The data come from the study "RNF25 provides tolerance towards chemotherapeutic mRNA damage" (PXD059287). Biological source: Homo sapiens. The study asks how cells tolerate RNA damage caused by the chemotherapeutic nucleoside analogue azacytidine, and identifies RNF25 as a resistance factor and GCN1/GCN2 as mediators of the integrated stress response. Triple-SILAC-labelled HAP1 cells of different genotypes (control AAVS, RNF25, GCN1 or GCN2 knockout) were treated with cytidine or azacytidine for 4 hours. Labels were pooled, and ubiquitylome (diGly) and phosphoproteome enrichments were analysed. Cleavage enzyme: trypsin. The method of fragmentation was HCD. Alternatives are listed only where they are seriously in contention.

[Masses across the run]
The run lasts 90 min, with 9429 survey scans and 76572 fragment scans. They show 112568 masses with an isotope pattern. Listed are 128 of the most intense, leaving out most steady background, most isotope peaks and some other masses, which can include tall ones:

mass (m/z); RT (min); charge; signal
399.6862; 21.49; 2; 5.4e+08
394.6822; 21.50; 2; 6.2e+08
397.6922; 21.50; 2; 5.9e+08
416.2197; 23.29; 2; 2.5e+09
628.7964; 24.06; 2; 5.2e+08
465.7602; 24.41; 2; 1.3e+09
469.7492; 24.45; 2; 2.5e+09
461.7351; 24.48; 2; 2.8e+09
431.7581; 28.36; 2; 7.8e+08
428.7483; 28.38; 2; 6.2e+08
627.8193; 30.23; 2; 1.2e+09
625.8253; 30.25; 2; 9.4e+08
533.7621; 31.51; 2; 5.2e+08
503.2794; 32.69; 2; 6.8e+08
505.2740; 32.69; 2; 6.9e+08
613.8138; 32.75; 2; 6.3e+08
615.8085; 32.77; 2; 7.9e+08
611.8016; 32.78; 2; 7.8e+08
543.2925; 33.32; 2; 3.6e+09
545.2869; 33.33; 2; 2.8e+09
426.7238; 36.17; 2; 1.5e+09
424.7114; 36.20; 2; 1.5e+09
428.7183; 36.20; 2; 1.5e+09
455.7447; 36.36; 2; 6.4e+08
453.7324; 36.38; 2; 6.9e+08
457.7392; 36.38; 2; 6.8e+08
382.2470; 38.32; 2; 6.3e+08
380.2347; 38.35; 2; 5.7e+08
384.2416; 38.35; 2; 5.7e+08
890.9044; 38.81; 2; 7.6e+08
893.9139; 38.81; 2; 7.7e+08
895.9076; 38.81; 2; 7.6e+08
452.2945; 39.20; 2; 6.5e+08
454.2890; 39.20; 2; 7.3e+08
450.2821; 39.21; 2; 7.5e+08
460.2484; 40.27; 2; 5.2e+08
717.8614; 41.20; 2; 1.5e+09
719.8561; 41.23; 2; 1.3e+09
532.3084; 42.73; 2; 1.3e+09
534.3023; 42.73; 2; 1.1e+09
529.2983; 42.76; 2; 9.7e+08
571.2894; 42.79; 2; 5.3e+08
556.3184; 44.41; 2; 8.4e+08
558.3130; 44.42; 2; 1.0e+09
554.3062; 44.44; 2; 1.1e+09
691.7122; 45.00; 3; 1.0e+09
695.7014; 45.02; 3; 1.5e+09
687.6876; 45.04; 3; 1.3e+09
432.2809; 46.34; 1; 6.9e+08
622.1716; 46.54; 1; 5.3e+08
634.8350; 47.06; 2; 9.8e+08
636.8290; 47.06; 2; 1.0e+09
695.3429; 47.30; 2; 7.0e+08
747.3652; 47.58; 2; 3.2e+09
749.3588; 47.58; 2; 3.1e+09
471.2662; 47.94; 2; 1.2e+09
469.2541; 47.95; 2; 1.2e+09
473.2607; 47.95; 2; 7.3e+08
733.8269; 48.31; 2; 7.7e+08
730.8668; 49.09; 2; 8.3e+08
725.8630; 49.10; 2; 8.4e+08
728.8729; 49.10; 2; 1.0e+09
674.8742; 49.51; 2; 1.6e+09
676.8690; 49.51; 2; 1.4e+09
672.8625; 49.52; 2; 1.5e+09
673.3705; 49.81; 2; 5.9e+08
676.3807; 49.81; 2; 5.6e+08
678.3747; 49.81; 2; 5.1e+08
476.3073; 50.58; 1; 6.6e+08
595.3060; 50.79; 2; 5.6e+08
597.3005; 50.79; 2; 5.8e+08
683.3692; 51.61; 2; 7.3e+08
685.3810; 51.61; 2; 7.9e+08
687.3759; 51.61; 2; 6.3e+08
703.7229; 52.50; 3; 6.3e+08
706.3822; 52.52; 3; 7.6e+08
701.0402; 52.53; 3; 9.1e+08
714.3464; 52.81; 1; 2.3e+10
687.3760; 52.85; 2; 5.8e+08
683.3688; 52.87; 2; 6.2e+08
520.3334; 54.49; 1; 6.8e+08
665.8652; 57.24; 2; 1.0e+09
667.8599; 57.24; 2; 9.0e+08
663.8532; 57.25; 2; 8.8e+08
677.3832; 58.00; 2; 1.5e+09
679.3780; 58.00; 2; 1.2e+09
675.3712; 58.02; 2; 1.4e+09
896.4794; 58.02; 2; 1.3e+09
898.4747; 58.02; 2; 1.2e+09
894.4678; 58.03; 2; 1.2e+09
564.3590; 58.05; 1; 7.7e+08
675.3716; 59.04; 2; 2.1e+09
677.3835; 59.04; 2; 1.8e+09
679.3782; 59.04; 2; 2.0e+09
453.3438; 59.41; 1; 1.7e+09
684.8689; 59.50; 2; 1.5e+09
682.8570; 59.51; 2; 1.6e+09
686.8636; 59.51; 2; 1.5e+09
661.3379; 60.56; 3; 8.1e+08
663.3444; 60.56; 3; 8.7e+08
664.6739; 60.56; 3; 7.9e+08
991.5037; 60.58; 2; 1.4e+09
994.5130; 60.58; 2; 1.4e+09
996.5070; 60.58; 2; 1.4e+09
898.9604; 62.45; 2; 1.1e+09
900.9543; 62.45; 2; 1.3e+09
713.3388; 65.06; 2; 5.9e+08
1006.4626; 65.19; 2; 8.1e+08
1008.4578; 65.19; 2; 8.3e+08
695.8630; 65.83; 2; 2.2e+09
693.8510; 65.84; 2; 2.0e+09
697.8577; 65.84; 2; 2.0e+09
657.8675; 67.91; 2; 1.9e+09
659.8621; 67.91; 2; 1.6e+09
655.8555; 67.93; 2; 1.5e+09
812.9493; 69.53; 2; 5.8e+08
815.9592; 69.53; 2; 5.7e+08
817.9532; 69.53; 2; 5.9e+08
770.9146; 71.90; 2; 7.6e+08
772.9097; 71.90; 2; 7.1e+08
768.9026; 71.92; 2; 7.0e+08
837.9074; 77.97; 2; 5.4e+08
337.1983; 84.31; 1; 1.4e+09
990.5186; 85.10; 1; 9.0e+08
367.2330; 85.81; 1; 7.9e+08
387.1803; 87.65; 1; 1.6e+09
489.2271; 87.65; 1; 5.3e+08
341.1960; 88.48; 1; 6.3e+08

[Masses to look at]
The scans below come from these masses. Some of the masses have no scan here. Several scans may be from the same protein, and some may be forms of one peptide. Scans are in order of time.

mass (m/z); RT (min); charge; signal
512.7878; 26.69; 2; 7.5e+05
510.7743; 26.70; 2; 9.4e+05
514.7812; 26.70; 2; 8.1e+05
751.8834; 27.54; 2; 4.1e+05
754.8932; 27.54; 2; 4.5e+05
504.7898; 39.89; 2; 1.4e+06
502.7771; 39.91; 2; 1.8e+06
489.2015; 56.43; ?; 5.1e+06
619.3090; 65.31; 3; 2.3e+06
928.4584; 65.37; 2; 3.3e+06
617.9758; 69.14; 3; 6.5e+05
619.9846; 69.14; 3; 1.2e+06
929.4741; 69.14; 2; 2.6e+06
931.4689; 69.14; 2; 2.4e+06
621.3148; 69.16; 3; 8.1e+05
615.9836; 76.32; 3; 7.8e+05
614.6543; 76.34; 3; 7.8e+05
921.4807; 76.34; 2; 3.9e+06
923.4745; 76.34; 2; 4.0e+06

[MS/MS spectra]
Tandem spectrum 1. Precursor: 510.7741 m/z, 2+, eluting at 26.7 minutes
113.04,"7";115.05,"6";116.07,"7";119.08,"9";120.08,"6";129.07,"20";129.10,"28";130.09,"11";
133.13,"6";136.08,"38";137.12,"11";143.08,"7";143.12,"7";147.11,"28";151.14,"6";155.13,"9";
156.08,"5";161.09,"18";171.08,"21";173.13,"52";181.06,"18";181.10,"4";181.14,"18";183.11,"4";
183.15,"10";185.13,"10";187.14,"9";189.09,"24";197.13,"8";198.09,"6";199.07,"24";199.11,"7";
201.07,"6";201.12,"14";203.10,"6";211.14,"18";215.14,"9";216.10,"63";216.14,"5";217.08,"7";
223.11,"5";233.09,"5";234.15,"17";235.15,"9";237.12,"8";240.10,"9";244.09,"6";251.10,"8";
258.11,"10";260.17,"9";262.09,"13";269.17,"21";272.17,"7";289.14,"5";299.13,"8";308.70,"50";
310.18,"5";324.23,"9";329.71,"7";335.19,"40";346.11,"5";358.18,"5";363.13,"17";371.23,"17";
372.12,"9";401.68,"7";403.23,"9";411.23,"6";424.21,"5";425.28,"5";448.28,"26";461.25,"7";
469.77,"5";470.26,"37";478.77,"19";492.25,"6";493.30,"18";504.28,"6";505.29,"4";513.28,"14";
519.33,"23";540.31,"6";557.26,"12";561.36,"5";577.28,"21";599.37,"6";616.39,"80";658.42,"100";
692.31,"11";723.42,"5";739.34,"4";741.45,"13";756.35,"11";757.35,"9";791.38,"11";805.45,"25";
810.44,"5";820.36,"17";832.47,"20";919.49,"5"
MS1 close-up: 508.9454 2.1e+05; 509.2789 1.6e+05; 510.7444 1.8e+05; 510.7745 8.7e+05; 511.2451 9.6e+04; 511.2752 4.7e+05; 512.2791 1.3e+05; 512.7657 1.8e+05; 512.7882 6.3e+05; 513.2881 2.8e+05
Peptide call: TNM[+15.9949]PIITSK
ID confidence: 0.99
Labelled peaks:
mz,ion
129.10,y_1-H2O
130.09,y_1-NH3
147.11,y_1
198.09,b_2-H2O
199.07,b_2-NH3
216.10,b_2
216.14,y_2-H2O
234.15,y_2
299.13,b_3-CH4SO
324.23,int(PII)
329.71,y_6^2
335.19,y_3
346.11,b_3-NH3
358.18,int(M[+15.9949]PI)
363.13,b_3
371.23,y_7-CH4SO^2
403.23,y_7^2
425.28,int(PIIT)
448.28,y_4
478.77,prec-CH4SO^2
561.36,y_5
658.42,y_6
741.45,y_7-CH4SO
805.45,y_7
919.49,y_8

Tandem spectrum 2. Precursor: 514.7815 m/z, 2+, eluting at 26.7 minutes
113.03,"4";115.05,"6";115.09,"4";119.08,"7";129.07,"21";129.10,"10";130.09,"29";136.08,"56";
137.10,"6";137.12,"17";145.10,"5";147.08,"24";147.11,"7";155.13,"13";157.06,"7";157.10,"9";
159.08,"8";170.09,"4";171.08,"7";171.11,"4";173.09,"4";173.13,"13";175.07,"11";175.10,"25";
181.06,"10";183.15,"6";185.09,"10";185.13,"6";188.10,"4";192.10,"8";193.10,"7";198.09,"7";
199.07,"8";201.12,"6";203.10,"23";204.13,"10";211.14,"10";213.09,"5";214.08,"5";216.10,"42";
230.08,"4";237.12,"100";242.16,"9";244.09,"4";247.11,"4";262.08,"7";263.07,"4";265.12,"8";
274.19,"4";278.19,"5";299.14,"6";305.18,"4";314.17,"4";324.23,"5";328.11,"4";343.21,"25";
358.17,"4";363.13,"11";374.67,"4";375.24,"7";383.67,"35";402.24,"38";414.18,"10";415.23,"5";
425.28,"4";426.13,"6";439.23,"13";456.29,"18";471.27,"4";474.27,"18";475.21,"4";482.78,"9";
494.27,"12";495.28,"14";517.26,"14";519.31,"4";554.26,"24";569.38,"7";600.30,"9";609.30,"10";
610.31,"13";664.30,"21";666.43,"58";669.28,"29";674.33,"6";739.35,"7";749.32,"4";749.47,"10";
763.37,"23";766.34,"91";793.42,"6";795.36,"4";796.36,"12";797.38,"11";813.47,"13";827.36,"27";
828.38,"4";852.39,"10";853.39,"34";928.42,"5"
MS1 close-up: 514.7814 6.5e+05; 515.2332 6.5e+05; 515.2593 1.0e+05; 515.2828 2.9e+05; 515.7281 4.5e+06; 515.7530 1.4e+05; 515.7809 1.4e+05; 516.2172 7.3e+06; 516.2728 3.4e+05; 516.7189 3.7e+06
Relative to scan 1, the neutral mass is about 8.01 Da heavier. Recurring here: scan 1's b_2 and b_3. Shifted by that mass: that scan's y_1 to 155.13, y_2 to 242.16, y_3 to 343.21, y_4 to 456.29, y_5 to 569.38.
Peptide call: TNM[+15.9949]PIITSK[+8.0142]
ID confidence: 0.99
Labelled peaks:
mz,ion
137.12,y_1-H2O
155.13,y_1
188.10,a_2
198.09,b_2-H2O
199.07,b_2-NH3
216.10,b_2
242.16,y_2
299.14,b_3-CH4SO
343.21,y_3
363.13,b_3
456.29,y_4
482.78,prec-CH4SO^2
569.38,y_5
666.43,y_6
749.47,y_7-CH4SO
813.47,y_7

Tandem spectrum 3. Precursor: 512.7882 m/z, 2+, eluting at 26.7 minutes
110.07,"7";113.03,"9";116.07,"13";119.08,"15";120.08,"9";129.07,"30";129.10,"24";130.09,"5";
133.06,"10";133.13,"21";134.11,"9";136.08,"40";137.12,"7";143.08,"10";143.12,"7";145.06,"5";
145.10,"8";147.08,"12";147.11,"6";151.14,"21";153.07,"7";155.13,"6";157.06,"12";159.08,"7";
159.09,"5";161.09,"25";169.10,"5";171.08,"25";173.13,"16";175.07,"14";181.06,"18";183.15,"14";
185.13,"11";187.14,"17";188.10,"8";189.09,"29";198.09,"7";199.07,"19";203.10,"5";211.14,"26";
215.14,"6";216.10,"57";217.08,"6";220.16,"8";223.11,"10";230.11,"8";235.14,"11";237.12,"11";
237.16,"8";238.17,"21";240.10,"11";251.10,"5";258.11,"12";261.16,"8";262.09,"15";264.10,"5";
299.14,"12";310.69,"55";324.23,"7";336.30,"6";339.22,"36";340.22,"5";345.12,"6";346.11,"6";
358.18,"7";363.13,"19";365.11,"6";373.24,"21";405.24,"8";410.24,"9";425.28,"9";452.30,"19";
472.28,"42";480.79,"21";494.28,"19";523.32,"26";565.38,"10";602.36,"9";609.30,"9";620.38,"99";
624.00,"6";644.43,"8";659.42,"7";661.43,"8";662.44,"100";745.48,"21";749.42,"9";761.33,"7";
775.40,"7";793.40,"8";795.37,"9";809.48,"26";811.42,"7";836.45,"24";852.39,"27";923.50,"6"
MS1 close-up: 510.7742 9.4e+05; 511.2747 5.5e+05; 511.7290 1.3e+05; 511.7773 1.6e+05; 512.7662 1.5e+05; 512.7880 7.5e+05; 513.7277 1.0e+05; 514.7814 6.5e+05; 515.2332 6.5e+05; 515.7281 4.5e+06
Against scan 1, the neutral mass is about 4.03 Da heavier. Recurring here: scan 1's b_2 and b_3. Shifted by that mass: that scan's y_1 to 151.14, y_2 to 238.17, y_3 to 339.22, y_4 to 452.30, y_5 to 565.38.
Peptide call: TNM[+15.9949]PIITSK[+4.0251]
ID confidence: 0.99
Labelled peaks:
mz,ion
133.13,y_1-H2O
134.11,y_1-NH3
151.14,y_1
188.10,a_2
198.09,b_2-H2O
199.07,b_2-NH3
216.10,b_2
220.16,y_2-H2O
238.17,y_2
299.14,b_3-CH4SO
324.23,int(PII)
339.22,y_3
345.12,b_3-H2O
363.13,b_3
373.24,y_7-CH4SO^2
405.24,y_7^2
425.28,int(PIIT)
452.30,y_4
480.79,prec-CH4SO^2
565.38,y_5
644.43,y_6-H2O
662.44,y_6
745.48,y_7-CH4SO
809.48,y_7

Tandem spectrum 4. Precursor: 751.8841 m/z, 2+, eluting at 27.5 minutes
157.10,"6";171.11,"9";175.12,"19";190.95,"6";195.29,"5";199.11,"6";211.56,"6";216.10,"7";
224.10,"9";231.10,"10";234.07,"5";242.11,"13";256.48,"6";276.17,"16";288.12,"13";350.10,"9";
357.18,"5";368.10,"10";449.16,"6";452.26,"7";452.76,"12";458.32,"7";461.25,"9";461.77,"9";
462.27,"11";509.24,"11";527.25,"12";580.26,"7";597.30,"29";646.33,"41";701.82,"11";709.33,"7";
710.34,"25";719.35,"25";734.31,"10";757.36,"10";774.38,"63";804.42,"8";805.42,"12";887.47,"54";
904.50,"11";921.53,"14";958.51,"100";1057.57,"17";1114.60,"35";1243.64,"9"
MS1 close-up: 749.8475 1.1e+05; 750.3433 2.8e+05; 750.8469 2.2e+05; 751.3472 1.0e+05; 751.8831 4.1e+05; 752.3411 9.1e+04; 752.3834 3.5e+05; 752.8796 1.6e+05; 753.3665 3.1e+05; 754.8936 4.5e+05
Peptide call: ASTEGVAIQGQQGTR
ID confidence: 0.99
Labelled peaks:
mz,ion
157.10,int(GV)
171.11,int(VA)
175.12,y_1
231.10,int(TE)
242.11,b_3-H2O
276.17,y_2
288.12,int(TEG)
357.18,int(EGVA)
461.25,y_4
527.25,b_6-H2O
646.33,y_6
757.36,y_7-NH3
774.38,y_7
887.47,y_8
958.51,y_9
1057.57,y_10
1114.60,y_11
1243.64,y_12

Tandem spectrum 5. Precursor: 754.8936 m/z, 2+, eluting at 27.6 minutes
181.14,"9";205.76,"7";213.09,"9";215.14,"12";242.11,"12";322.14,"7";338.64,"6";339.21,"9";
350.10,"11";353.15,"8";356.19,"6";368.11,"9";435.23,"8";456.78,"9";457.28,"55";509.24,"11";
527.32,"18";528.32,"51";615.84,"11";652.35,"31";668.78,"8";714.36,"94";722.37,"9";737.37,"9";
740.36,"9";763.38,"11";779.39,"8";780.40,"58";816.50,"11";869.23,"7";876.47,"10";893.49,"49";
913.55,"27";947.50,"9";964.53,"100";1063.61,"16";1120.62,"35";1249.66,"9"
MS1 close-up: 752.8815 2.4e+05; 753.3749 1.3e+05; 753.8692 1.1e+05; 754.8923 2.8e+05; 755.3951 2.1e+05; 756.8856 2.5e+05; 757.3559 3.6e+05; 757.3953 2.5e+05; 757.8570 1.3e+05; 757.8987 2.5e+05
Relative to scan 4, the neutral mass is about 6.02 Da heavier. Moved by the same mass: that scan's y_1 to 181.14, y_6 to 652.35, y_7 to 780.40, y_8 to 893.49, y_9 to 964.53.
Peptide call: ASTEGVAIQGQQGTR[+6.0201]
ID confidence: 0.99
Labelled peaks:
mz,ion
181.14,y_1
242.11,b_3-H2O
339.21,y_3
652.35,y_6
763.38,y_7-NH3
780.40,y_7
876.47,y_8-NH3
893.49,y_8
947.50,y_9-NH3
964.53,y_9
1120.62,y_11
1249.66,y_12

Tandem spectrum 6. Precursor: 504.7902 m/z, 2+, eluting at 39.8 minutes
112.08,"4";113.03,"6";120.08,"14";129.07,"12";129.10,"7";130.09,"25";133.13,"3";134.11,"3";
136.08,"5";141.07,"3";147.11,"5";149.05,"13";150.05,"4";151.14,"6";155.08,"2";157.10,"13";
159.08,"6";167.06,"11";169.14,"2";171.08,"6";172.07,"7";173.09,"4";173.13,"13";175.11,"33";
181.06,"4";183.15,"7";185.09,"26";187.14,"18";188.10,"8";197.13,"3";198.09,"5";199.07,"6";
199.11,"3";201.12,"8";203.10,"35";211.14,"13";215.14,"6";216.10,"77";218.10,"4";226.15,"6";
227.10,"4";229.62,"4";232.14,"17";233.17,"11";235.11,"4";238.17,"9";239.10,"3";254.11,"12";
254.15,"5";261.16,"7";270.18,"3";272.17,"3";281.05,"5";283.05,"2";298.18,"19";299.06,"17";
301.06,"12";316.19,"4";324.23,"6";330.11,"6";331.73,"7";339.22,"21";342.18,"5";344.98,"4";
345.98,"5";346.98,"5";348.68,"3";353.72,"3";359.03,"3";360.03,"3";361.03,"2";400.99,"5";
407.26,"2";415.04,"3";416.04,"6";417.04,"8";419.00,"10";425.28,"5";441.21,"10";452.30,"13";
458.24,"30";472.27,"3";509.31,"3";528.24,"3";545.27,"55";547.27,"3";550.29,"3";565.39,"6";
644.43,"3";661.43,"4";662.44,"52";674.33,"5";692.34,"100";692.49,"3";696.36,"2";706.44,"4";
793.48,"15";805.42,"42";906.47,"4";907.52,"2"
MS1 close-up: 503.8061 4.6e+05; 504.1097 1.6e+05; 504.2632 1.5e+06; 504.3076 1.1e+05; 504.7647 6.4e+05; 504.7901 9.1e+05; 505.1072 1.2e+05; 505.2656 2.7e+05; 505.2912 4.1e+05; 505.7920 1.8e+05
Compared with scan 3, this peptide measures about 16.00 Da lighter. The peaks in common include scan 3's b_2, y_1, y_2, y_3, y_4, y_5 and y_6. Shifted by that mass: scan 3's y_7 to 793.48.
Peptide call: TNMPIITSK[+4.0251]
ID confidence: 0.99
Labelled peaks:
mz,ion
133.13,y_1-H2O
134.11,y_1-NH3
151.14,y_1
188.10,a_2
198.09,b_2-H2O
199.07,b_2-NH3
216.10,b_2
238.17,y_2
324.23,int(PII)
330.11,b_3-NH3
331.73,y_6^2
339.22,y_3
342.18,int(MPI)
425.28,int(PIIT)
452.30,y_4
565.39,y_5
644.43,y_6-H2O
662.44,y_6
793.48,y_7
907.52,y_8

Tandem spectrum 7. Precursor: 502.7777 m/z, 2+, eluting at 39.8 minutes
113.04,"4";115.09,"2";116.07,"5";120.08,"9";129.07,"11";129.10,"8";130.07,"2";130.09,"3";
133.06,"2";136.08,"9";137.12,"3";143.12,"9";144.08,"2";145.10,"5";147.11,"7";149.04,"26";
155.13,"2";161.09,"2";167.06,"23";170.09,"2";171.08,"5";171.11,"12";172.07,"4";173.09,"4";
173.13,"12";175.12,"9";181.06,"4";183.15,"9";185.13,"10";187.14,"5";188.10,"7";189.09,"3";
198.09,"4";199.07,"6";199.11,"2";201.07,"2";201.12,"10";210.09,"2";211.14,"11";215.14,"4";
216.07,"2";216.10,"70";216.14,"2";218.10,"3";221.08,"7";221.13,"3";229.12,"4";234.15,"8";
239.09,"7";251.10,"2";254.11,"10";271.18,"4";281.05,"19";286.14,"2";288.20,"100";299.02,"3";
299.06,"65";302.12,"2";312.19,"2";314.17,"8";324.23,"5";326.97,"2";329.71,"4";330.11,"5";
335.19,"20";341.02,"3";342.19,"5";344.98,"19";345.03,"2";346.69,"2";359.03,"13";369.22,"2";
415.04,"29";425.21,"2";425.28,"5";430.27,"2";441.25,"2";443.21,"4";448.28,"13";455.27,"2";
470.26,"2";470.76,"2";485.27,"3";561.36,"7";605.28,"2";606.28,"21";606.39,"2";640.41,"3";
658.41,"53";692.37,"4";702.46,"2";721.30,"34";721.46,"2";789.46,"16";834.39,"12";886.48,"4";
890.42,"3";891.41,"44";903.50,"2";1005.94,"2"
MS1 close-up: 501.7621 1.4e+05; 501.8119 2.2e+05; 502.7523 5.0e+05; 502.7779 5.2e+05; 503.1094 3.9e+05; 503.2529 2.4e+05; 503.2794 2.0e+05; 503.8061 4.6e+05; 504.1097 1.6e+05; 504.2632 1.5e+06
Relative to scan 6, this peptide measures about 4.03 Da lighter. Shared peaks include that scan's b_2. Shifted by that mass: that scan's y_1 to 147.11, y_2 to 234.15, y_3 to 335.19, y_4 to 448.28, y_5 to 561.36.
Peptide call: TNMPIITSK
ID confidence: 0.99
Labelled peaks:
mz,ion
129.10,y_1-H2O
130.09,y_1-NH3
147.11,y_1
188.10,a_2
198.09,b_2-H2O
199.07,b_2-NH3
216.10,b_2
216.14,y_2-H2O
234.15,y_2
324.23,int(PII)
329.71,y_6^2
330.11,b_3-NH3
335.19,y_3
342.19,int(MPI)
425.28,int(PIIT)
430.27,y_4-H2O
448.28,y_4
561.36,y_5
640.41,y_6-H2O
658.41,y_6
789.46,y_7
886.48,y_8-NH3
903.50,y_8

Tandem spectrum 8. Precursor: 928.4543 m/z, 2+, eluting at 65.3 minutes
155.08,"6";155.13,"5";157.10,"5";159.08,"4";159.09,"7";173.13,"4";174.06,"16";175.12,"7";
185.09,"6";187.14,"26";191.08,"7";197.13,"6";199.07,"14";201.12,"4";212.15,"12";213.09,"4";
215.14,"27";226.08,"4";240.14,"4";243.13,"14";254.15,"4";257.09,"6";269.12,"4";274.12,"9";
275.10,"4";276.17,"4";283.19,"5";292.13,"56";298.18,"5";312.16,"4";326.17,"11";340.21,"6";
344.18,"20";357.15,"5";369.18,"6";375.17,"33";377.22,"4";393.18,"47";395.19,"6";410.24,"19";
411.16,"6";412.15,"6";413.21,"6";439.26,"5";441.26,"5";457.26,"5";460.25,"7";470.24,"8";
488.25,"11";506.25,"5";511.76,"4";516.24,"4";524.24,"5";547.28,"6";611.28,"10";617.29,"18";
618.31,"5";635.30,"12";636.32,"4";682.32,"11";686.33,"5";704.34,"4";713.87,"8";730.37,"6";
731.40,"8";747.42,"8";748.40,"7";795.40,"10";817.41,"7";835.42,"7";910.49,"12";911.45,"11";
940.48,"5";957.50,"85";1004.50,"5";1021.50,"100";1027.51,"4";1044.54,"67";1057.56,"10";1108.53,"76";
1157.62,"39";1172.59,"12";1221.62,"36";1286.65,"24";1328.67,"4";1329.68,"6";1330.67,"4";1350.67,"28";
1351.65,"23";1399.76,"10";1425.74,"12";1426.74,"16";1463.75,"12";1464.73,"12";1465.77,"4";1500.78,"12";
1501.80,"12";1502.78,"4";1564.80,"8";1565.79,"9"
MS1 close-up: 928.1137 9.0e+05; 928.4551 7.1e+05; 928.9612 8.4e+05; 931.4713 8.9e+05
Peptide call: TW[+3.9949]TLELSPELASM[+15.9949]TTR
ID confidence: 0.90
Labelled peaks:
mz,ion
157.10,int(SP-CO)
159.08,int(AS)
159.09,W immonium
173.13,int(LS-CO)
175.12,y_1
185.09,int(SP)
187.14,int(TL-CO)
197.13,int(TL-H2O)
201.12,int(LS)
215.14,int(TL)
243.13,int(LE)
274.12,b_2-H2O
276.17,y_2
292.13,b_2
298.18,int(LSP)
326.17,int(TLE-H2O)
344.18,int(TLE)
375.17,b_3-H2O
377.22,y_3
393.18,b_3
457.26,int(TLEL)
460.25,y_4-CH4SO
488.25,b_4-H2O
506.25,b_4
547.28,y_5-CH4SO
611.28,y_5
617.29,b_5-H2O
635.30,b_5
682.32,y_6
730.37,b_6-H2O
748.40,b_6
795.40,y_7
817.41,b_7-H2O
835.42,b_7
957.50,y_9-CH4SO
1021.50,y_9
1044.54,y_10-CH4SO
1108.53,y_10
1157.62,y_11-CH4SO
1221.62,y_11
1286.65,y_12-CH4SO
1350.67,y_12
1463.75,y_13
1564.80,y_14

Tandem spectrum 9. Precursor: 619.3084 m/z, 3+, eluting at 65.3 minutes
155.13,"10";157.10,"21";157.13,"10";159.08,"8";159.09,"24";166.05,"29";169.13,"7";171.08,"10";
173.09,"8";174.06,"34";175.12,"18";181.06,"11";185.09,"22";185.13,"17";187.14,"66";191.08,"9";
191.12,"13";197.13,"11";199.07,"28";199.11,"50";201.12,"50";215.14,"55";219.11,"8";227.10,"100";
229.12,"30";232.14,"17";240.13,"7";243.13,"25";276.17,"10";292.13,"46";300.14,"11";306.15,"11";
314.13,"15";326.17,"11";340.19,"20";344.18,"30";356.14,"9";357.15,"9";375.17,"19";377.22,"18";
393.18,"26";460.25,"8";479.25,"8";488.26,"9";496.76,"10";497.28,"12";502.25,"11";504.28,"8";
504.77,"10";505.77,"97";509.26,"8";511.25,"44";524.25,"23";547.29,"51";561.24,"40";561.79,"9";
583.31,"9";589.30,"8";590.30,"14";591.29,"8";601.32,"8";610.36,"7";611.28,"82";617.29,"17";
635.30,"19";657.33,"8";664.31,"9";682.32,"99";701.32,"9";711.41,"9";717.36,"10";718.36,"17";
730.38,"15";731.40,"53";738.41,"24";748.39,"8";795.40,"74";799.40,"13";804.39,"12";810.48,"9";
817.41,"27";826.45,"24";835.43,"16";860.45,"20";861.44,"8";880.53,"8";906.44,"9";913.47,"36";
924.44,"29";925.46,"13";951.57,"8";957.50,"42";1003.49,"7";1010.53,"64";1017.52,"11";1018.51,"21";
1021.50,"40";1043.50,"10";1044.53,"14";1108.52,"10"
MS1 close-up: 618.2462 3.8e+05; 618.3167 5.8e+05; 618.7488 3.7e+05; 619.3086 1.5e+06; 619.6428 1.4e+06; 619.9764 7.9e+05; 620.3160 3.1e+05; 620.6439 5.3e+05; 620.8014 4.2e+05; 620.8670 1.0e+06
The same neutral mass as scan 8, at another charge and at about the same time. The peaks in common include scan 8's y_1, y_2, y_3, y_5, y_6, y_7, y_9 and y_10.
Peptide call: TW[+3.9949]TLELSPELASM[+15.9949]TTR
ID confidence: 0.90
Labelled peaks:
mz,ion
159.09,W immonium
175.12,y_1
276.17,y_2
292.13,b_2
306.15,y_5^2
314.13,int(SPE)
326.17,int(TLE-H2O)
344.18,int(TLE)
375.17,b_3-H2O
377.22,y_3
393.18,b_3
460.25,y_4-CH4SO
479.25,y_9-CH4SO^2
488.26,b_4-H2O
502.25,y_9-H2O^2
511.25,y_9^2
524.25,y_4
547.29,y_5-CH4SO
611.28,y_5
617.29,b_5-H2O
635.30,b_5
664.31,y_6-H2O
682.32,y_6
730.38,b_6-H2O
731.40,y_7-CH4SO
748.39,b_6
795.40,y_7
817.41,b_7-H2O
860.45,y_8-CH4SO
906.44,y_8-H2O
924.44,y_8
957.50,y_9-CH4SO
1003.49,y_9-H2O
1021.50,y_9
1043.50,b_9-H2O
1044.53,y_10-CH4SO
1108.52,y_10

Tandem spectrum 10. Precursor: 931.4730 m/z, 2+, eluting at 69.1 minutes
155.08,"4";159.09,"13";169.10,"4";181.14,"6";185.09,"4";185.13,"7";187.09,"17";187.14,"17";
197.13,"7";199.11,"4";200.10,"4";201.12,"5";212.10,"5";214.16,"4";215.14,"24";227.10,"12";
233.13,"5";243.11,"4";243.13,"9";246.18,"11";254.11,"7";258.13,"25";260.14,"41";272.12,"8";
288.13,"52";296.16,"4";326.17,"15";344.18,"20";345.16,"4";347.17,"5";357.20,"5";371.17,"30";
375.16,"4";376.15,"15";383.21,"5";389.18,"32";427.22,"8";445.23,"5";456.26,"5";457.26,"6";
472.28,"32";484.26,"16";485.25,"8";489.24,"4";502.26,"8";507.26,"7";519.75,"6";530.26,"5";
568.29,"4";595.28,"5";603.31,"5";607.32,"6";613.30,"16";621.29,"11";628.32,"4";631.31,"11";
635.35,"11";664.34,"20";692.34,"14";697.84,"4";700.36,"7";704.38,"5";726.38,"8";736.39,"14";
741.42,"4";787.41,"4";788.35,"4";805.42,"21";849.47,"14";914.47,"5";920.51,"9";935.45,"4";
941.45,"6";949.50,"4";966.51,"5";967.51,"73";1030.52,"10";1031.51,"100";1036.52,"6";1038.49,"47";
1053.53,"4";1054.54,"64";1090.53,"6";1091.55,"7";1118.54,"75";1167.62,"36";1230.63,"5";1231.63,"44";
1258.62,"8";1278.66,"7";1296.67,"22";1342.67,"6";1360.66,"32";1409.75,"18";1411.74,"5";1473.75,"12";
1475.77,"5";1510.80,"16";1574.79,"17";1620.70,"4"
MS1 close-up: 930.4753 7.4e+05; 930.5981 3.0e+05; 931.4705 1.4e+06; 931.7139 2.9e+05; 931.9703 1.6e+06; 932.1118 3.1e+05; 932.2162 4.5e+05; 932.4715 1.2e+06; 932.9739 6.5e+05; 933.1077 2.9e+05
Peptide call: TWTLELSPELASM[+15.9949]TTR[+10.0083]
ID confidence: 0.99
Labelled peaks:
mz,ion
159.09,W immonium
185.09,int(SP)
185.13,y_1
187.14,int(TL-CO)
197.13,int(TL-H2O)
199.11,int(PE-CO)
201.12,int(LS)
215.14,int(TL)
227.10,int(PE)
243.13,int(LE)
260.14,a_2
288.13,b_2
326.17,int(TLE-H2O)
344.18,int(TLE)
371.17,b_3-H2O
389.18,b_3
427.22,int(ELSP)
457.26,int(TLEL)
484.26,b_4-H2O
502.26,b_4
507.26,y_9-H2O^2
530.26,int(WTLE)
603.31,a_5
613.30,b_5-H2O
621.29,y_5
631.31,b_5
692.34,y_6
726.38,b_6-H2O
787.41,y_7-H2O
805.42,y_7
967.51,y_9-CH4SO
1031.51,y_9
1054.54,y_10-CH4SO
1118.54,y_10
1167.62,y_11-CH4SO
1231.63,y_11
1296.67,y_12-CH4SO
1342.67,y_12-H2O
1360.66,y_12
1409.75,y_13-CH4SO
1473.75,y_13
1510.80,y_14-CH4SO
1574.79,y_14

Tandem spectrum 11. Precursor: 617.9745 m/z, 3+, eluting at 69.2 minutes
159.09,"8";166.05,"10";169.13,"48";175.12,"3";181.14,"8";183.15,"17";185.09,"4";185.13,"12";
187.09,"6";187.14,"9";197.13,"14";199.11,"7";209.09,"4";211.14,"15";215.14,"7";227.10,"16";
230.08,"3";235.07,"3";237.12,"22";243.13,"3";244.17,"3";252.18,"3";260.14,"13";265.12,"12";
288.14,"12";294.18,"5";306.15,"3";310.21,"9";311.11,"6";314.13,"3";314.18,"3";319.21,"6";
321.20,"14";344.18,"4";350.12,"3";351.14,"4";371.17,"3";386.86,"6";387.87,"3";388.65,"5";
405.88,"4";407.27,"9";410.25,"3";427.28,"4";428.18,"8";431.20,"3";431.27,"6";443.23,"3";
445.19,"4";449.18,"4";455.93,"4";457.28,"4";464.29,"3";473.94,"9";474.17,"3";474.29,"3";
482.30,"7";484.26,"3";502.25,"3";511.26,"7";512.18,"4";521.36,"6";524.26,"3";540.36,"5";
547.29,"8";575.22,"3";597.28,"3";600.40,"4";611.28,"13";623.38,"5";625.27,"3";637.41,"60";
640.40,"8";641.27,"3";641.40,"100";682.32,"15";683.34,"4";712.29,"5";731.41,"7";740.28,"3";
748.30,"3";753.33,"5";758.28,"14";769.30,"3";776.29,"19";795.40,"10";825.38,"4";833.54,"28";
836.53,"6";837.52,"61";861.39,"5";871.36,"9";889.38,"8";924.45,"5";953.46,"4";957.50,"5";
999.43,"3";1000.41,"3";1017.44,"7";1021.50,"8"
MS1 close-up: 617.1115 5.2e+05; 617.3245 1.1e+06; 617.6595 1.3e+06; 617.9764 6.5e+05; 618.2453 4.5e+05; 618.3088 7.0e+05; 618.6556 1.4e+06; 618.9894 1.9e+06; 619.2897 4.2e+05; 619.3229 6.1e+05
Relative to scan 8, this peptide measures about 3.99 Da lighter. Shared peaks include scan 8's y_1, y_5, y_6, y_7 and y_9. Moved by the same mass: scan 8's b_2 to 288.14.
Peptide call: TWTLELSPELASM[+15.9949]TTR
ID confidence: 0.90
Labelled peaks:
mz,ion
159.09,W immonium
175.12,y_1
260.14,a_2
288.14,b_2
306.15,y_5^2
371.17,b_3-H2O
484.26,b_4-H2O
502.25,y_9-H2O^2
511.26,y_9^2
524.26,y_4
547.29,y_5-CH4SO
611.28,y_5
682.32,y_6
731.41,y_7-CH4SO
795.40,y_7
924.45,y_8
957.50,y_9-CH4SO
1021.50,y_9

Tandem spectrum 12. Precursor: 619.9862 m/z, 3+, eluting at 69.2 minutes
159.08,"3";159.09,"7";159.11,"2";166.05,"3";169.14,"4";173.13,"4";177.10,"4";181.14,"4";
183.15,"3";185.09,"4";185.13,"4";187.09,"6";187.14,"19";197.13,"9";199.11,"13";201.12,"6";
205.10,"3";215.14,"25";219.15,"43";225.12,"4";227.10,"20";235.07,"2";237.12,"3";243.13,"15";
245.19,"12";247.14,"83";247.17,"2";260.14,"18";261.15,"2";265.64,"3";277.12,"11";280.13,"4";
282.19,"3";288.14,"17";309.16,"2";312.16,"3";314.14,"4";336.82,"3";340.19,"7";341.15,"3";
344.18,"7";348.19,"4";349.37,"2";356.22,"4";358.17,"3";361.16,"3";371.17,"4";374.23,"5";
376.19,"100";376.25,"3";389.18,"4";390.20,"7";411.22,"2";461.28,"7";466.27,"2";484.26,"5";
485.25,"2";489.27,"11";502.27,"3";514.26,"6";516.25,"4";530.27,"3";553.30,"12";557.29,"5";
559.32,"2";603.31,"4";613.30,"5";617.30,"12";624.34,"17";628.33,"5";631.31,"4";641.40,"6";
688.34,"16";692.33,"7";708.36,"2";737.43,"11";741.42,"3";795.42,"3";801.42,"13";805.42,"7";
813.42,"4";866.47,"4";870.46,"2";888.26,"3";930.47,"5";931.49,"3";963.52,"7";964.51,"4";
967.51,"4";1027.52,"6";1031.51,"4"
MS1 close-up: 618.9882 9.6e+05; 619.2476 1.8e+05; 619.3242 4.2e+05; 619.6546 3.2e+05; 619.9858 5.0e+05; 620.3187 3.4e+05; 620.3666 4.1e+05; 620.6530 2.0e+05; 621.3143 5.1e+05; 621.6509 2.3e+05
Against scan 11, the neutral mass is about 6.04 Da heavier. The peaks in common include that scan's b_2. Shifted by that mass, divided by the ion's charge: that scan's y_6 to 688.34, y_7 to 801.42, y_8 to 930.47, y_9 to 1027.52, y_9^2 to 514.26.
Peptide call: TWTLELSPELASM[+15.9949]TTR[+6.0201]
ID confidence: 0.99
Labelled peaks:
mz,ion
159.09,W immonium
181.14,y_1
260.14,a_2
265.64,y_4^2
282.19,y_2
288.14,b_2
309.16,y_5^2
371.17,b_3-H2O
389.18,b_3
466.27,y_4-CH4SO
484.26,b_4-H2O
502.27,b_4
514.26,y_9^2
530.27,y_4
553.30,y_5-CH4SO
603.31,a_5
613.30,b_5-H2O
617.30,y_5
624.34,y_6-CH4SO
631.31,b_5
688.34,y_6
737.43,y_7-CH4SO
801.42,y_7
813.42,b_7-H2O
866.47,y_8-CH4SO
930.47,y_8
963.52,y_9-CH4SO
1027.52,y_9

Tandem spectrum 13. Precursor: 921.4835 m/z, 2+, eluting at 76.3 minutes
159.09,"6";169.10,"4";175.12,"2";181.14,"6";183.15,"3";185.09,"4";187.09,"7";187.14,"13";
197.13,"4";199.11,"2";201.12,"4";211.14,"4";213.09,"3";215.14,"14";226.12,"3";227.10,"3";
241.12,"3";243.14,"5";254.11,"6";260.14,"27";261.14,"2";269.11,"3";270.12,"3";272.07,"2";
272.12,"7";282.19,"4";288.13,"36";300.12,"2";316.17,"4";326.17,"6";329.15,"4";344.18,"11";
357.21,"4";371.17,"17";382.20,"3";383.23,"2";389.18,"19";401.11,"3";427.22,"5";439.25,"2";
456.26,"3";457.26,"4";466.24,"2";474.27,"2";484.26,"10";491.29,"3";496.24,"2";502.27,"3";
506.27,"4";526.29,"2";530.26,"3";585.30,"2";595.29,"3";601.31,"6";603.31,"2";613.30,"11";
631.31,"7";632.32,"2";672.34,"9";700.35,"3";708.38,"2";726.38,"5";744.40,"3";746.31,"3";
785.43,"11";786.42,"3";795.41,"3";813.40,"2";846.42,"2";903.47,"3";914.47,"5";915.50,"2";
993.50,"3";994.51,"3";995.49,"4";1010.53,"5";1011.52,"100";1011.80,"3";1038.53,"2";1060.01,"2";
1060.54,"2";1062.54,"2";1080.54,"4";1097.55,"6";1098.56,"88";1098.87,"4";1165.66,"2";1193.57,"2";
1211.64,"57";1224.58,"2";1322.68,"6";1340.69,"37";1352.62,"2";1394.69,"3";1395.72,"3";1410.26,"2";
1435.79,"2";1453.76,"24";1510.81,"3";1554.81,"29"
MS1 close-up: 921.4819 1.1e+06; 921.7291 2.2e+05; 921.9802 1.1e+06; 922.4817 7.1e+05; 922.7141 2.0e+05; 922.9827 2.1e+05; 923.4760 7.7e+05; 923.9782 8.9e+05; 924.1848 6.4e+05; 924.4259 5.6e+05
Relative to scan 12, the neutral mass is about 15.98 Da lighter. The peaks in common include scan 12's b_2, b_3, b_4, b_5, y_1 and y_2. Moved by the same mass: scan 12's y_5 to 601.31, y_6 to 672.34, y_7 to 785.43, y_8 to 914.47, y_9 to 1011.52.
Peptide call: TWTLELSPELASMTTR[+6.0201]
ID confidence: 0.90
Labelled peaks:
mz,ion
159.09,W immonium
181.14,y_1
185.09,int(SP)
187.14,int(TL-CO)
197.13,int(TL-H2O)
199.11,int(PE-CO)
201.12,int(LS)
215.14,int(TL)
227.10,int(PE)
243.14,int(LE)
260.14,a_2
270.12,b_2-H2O
282.19,y_2
288.13,b_2
326.17,int(TLE-H2O)
344.18,int(TLE)
371.17,b_3-H2O
383.23,y_3
389.18,b_3
427.22,int(ELSP)
484.26,b_4-H2O
502.27,b_4
506.27,y_9^2
530.26,int(WTLE)
601.31,y_5
603.31,a_5
613.30,b_5-H2O
631.31,b_5
672.34,y_6
726.38,b_6-H2O
785.43,y_7
914.47,y_8
994.51,y_9-NH3
1011.52,y_9
1080.54,y_10-H2O
1098.56,y_10
1211.64,y_11
1322.68,y_12-H2O
1340.69,y_12
1453.76,y_13
1554.81,y_14

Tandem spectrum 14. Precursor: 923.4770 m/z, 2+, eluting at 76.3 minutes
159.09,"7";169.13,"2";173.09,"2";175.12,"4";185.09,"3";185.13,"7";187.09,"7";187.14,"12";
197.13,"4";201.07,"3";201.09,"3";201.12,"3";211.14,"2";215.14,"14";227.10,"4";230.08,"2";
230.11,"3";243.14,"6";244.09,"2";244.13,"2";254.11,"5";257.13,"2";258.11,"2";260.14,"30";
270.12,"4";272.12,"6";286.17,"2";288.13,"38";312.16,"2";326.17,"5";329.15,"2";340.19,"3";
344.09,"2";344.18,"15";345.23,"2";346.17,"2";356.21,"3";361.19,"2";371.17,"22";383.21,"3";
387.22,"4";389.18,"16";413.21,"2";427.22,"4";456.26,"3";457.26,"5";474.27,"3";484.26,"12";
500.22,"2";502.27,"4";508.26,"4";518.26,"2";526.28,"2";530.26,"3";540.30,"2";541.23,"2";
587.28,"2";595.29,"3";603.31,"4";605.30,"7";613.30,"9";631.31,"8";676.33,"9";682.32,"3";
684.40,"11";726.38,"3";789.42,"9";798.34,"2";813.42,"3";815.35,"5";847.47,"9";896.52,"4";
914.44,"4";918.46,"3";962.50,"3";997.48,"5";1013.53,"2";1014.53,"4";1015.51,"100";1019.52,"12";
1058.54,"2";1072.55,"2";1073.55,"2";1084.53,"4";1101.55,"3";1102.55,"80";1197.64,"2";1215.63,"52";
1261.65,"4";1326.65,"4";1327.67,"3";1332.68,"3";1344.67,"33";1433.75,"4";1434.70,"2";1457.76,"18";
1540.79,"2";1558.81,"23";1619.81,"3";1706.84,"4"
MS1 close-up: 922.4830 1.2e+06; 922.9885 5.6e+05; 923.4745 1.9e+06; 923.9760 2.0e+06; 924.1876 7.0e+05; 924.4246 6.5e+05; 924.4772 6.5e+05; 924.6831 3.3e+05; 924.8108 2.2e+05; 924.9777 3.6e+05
Compared with scan 10, the neutral mass is about 15.99 Da lighter. Recurring here: that scan's b_2, b_3, b_4, b_5 and y_1. Moved by the same mass: that scan's y_5 to 605.30, y_7 to 789.42, y_9 to 1015.51, y_10 to 1102.55, y_11 to 1215.63.
Peptide call: TWTLELSPELASMTTR[+10.0083]
ID confidence: 0.90
Labelled peaks:
mz,ion
159.09,W immonium
185.09,int(SP)
185.13,y_1
187.14,int(TL-CO)
197.13,int(TL-H2O)
201.12,int(LS)
215.14,int(TL)
227.10,int(PE)
243.14,int(LE)
260.14,a_2
270.12,b_2-H2O
286.17,y_2
288.13,b_2
326.17,int(TLE-H2O)
340.19,int(PEL)
344.18,int(TLE)
361.19,a_3
371.17,b_3-H2O
387.22,y_3
389.18,b_3
427.22,int(ELSP)
474.27,a_4
484.26,b_4-H2O
502.27,b_4
508.26,y_9^2
518.26,y_4
530.26,int(WTLE)
587.28,y_5-H2O
603.31,a_5
605.30,y_5
613.30,b_5-H2O
631.31,b_5
676.33,y_6
726.38,b_6-H2O
789.42,y_7
813.42,b_7-H2O
918.46,y_8
1015.51,y_9
1084.53,y_10-H2O
1102.55,y_10
1197.64,y_11-H2O
1215.63,y_11
1326.65,y_12-H2O
1344.67,y_12
1457.76,y_13
1540.79,y_14-H2O
1558.81,y_14

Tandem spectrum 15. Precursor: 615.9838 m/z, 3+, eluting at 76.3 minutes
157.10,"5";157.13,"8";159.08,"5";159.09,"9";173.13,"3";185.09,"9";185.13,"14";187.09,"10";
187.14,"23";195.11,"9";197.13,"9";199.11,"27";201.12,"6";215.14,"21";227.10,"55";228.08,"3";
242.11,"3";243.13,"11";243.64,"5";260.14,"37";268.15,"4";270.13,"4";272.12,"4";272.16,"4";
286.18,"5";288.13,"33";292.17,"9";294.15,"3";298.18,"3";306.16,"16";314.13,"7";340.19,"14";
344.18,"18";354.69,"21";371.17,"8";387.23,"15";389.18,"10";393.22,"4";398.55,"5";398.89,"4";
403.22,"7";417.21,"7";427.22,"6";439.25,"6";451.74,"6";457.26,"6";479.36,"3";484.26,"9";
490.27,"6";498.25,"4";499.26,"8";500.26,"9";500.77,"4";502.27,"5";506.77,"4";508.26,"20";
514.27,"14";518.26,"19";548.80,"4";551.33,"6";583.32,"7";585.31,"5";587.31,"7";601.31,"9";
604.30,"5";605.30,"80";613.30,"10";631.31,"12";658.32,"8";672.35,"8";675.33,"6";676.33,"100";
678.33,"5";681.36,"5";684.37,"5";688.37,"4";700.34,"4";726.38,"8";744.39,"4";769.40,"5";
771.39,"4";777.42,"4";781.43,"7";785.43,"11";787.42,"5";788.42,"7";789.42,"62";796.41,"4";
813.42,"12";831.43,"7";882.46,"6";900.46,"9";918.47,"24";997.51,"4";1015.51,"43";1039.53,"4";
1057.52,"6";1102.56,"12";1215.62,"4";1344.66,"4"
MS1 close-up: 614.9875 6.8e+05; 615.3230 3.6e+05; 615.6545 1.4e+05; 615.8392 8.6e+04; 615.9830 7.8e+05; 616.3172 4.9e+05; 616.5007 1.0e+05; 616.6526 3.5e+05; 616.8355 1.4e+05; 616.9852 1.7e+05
Same neutral mass as scan 14, at another charge and at about the same time. Recurring here: that scan's y_6, y_7, y_8, y_9, y_9^2, y_10, y_11 and y_12.
Peptide call: TWTLELSPELASMTTR[+10.0083]
ID confidence: 0.99
Labelled peaks:
mz,ion
157.10,int(SP-CO)
159.08,int(AS)
159.09,W immonium
173.13,int(LS-CO)
185.09,int(SP)
185.13,y_1
187.14,int(TL-CO)
197.13,int(TL-H2O)
199.11,int(PE-CO)
201.12,int(LS)
215.14,int(TL)
227.10,int(PE)
243.13,int(LE)
260.14,a_2
270.13,b_2-H2O
272.16,int(LAS)
286.18,y_2
288.13,b_2
294.15,y_5-H2O^2
298.18,int(LSP)
314.13,int(SPE)
340.19,int(PEL)
344.18,int(TLE)
371.17,b_3-H2O
387.23,y_3
389.18,b_3
427.22,int(ELSP)
484.26,b_4-H2O
498.25,int(PELAS)
499.26,y_9-H2O^2
500.26,y_4-H2O
502.27,b_4
508.26,y_9^2
518.26,y_4
605.30,y_5
613.30,b_5-H2O
631.31,b_5
658.32,y_6-H2O
676.33,y_6
726.38,b_6-H2O
744.39,b_6
789.42,y_7
813.42,b_7-H2O
831.43,b_7
900.46,y_8-H2O
918.47,y_8
997.51,y_9-H2O
1015.51,y_9
1039.53,b_9-H2O
1057.52,b_9
1102.56,y_10
1215.62,y_11
1344.66,y_12

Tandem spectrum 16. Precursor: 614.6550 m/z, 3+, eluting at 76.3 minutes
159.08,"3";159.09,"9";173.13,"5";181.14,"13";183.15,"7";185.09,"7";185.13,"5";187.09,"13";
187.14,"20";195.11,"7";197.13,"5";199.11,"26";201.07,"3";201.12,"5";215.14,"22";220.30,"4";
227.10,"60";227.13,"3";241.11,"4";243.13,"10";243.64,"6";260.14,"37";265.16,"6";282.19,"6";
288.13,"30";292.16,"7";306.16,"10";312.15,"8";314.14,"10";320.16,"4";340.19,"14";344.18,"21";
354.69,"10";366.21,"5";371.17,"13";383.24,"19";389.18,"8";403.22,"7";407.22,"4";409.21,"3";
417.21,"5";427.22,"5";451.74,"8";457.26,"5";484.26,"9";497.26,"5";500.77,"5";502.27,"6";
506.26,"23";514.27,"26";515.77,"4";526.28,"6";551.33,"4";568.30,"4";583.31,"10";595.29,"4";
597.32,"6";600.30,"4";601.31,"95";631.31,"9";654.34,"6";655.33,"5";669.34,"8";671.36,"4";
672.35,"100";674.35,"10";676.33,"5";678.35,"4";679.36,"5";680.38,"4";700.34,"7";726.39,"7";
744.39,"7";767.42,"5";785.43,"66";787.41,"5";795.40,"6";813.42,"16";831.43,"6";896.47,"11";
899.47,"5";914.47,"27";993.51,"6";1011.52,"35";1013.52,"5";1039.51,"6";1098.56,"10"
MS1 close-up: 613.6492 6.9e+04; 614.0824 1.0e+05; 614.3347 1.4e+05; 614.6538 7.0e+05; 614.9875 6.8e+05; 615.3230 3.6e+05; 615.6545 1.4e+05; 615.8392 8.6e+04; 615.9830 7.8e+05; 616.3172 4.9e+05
Same neutral mass as scan 13, in a different charge state and at about the same time. The peaks in common include that scan's y_3, y_5, y_6, y_7, y_8, y_9, y_9^2 and y_10.
Peptide call: TWTLELSPELASMTTR[+6.0201]
ID confidence: 0.99
Labelled peaks:
mz,ion
159.08,int(AS)
159.09,W immonium
173.13,int(LS-CO)
181.14,y_1
185.09,int(SP)
185.13,int(LA)
187.14,int(TL-CO)
197.13,int(TL-H2O)
199.11,int(PE-CO)
201.12,int(LS)
215.14,int(TL)
227.10,int(PE)
243.13,int(LE)
260.14,a_2
265.16,y_2-NH3
282.19,y_2
288.13,b_2
314.14,int(SPE)
340.19,int(PEL)
344.18,int(TLE)
366.21,y_3-NH3
371.17,b_3-H2O
383.24,y_3
389.18,b_3
427.22,int(ELSP)
457.26,int(TLEL)
484.26,b_4-H2O
497.26,y_4-NH3
502.27,b_4
506.26,y_9^2
514.27,y_4
597.32,y_11-H2O^2
601.31,y_5
631.31,b_5
654.34,y_6-H2O
655.33,y_6-NH3
672.35,y_6
726.39,b_6-H2O
744.39,b_6
767.42,y_7-H2O
785.43,y_7
813.42,b_7-H2O
831.43,b_7
896.47,y_8-H2O
914.47,y_8
993.51,y_9-H2O
1011.52,y_9
1039.51,b_9-H2O
1098.56,y_10

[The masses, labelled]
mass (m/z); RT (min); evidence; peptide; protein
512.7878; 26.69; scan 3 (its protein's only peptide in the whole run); TNM[+15.9949]PIITSK[+4.0251]; TSEN2 (rests on one peptide)
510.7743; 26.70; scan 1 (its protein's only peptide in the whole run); TNM[+15.9949]PIITSK; TSEN2 (rests on one peptide)
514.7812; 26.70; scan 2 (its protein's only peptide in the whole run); TNM[+15.9949]PIITSK[+8.0142]; TSEN2 (rests on one peptide)
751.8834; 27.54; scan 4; ASTEGVAIQGQQGTR; NUP205
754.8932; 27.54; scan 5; ASTEGVAIQGQQGTR[+6.0201]; NUP205
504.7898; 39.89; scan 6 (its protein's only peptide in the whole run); TNMPIITSK[+4.0251]; TSEN2 (rests on one peptide)
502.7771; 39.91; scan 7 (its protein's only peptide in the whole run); TNMPIITSK; TSEN2 (rests on one peptide)
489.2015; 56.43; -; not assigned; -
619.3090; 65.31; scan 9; TW[+3.9949]TLELSPELASM[+15.9949]TTR; NUP205
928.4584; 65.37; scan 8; TW[+3.9949]TLELSPELASM[+15.9949]TTR; NUP205
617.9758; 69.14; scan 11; TWTLELSPELASM[+15.9949]TTR; NUP205
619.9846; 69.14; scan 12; TWTLELSPELASM[+15.9949]TTR[+6.0201]; NUP205
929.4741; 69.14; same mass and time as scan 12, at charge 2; TWTLELSPELASM[+15.9949]TTR[+6.0201]; NUP205
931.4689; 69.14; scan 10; TWTLELSPELASM[+15.9949]TTR[+10.0083]; NUP205
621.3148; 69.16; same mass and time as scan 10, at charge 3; TWTLELSPELASM[+15.9949]TTR[+10.0083]; NUP205
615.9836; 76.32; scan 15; TWTLELSPELASMTTR[+10.0083]; NUP205
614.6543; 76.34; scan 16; TWTLELSPELASMTTR[+6.0201]; NUP205
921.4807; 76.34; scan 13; TWTLELSPELASMTTR[+6.0201]; NUP205
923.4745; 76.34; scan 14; TWTLELSPELASMTTR[+10.0083]; NUP205

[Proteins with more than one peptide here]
- Scans 4, 5, 8, 9, 10, 11, 12, 13, 14, 15 and 16: 2 peptides of Nuclear pore complex protein Nup205 (NUP205, Q92621). These scans cover residues 70-84 and 157-172 of its 2012 residues.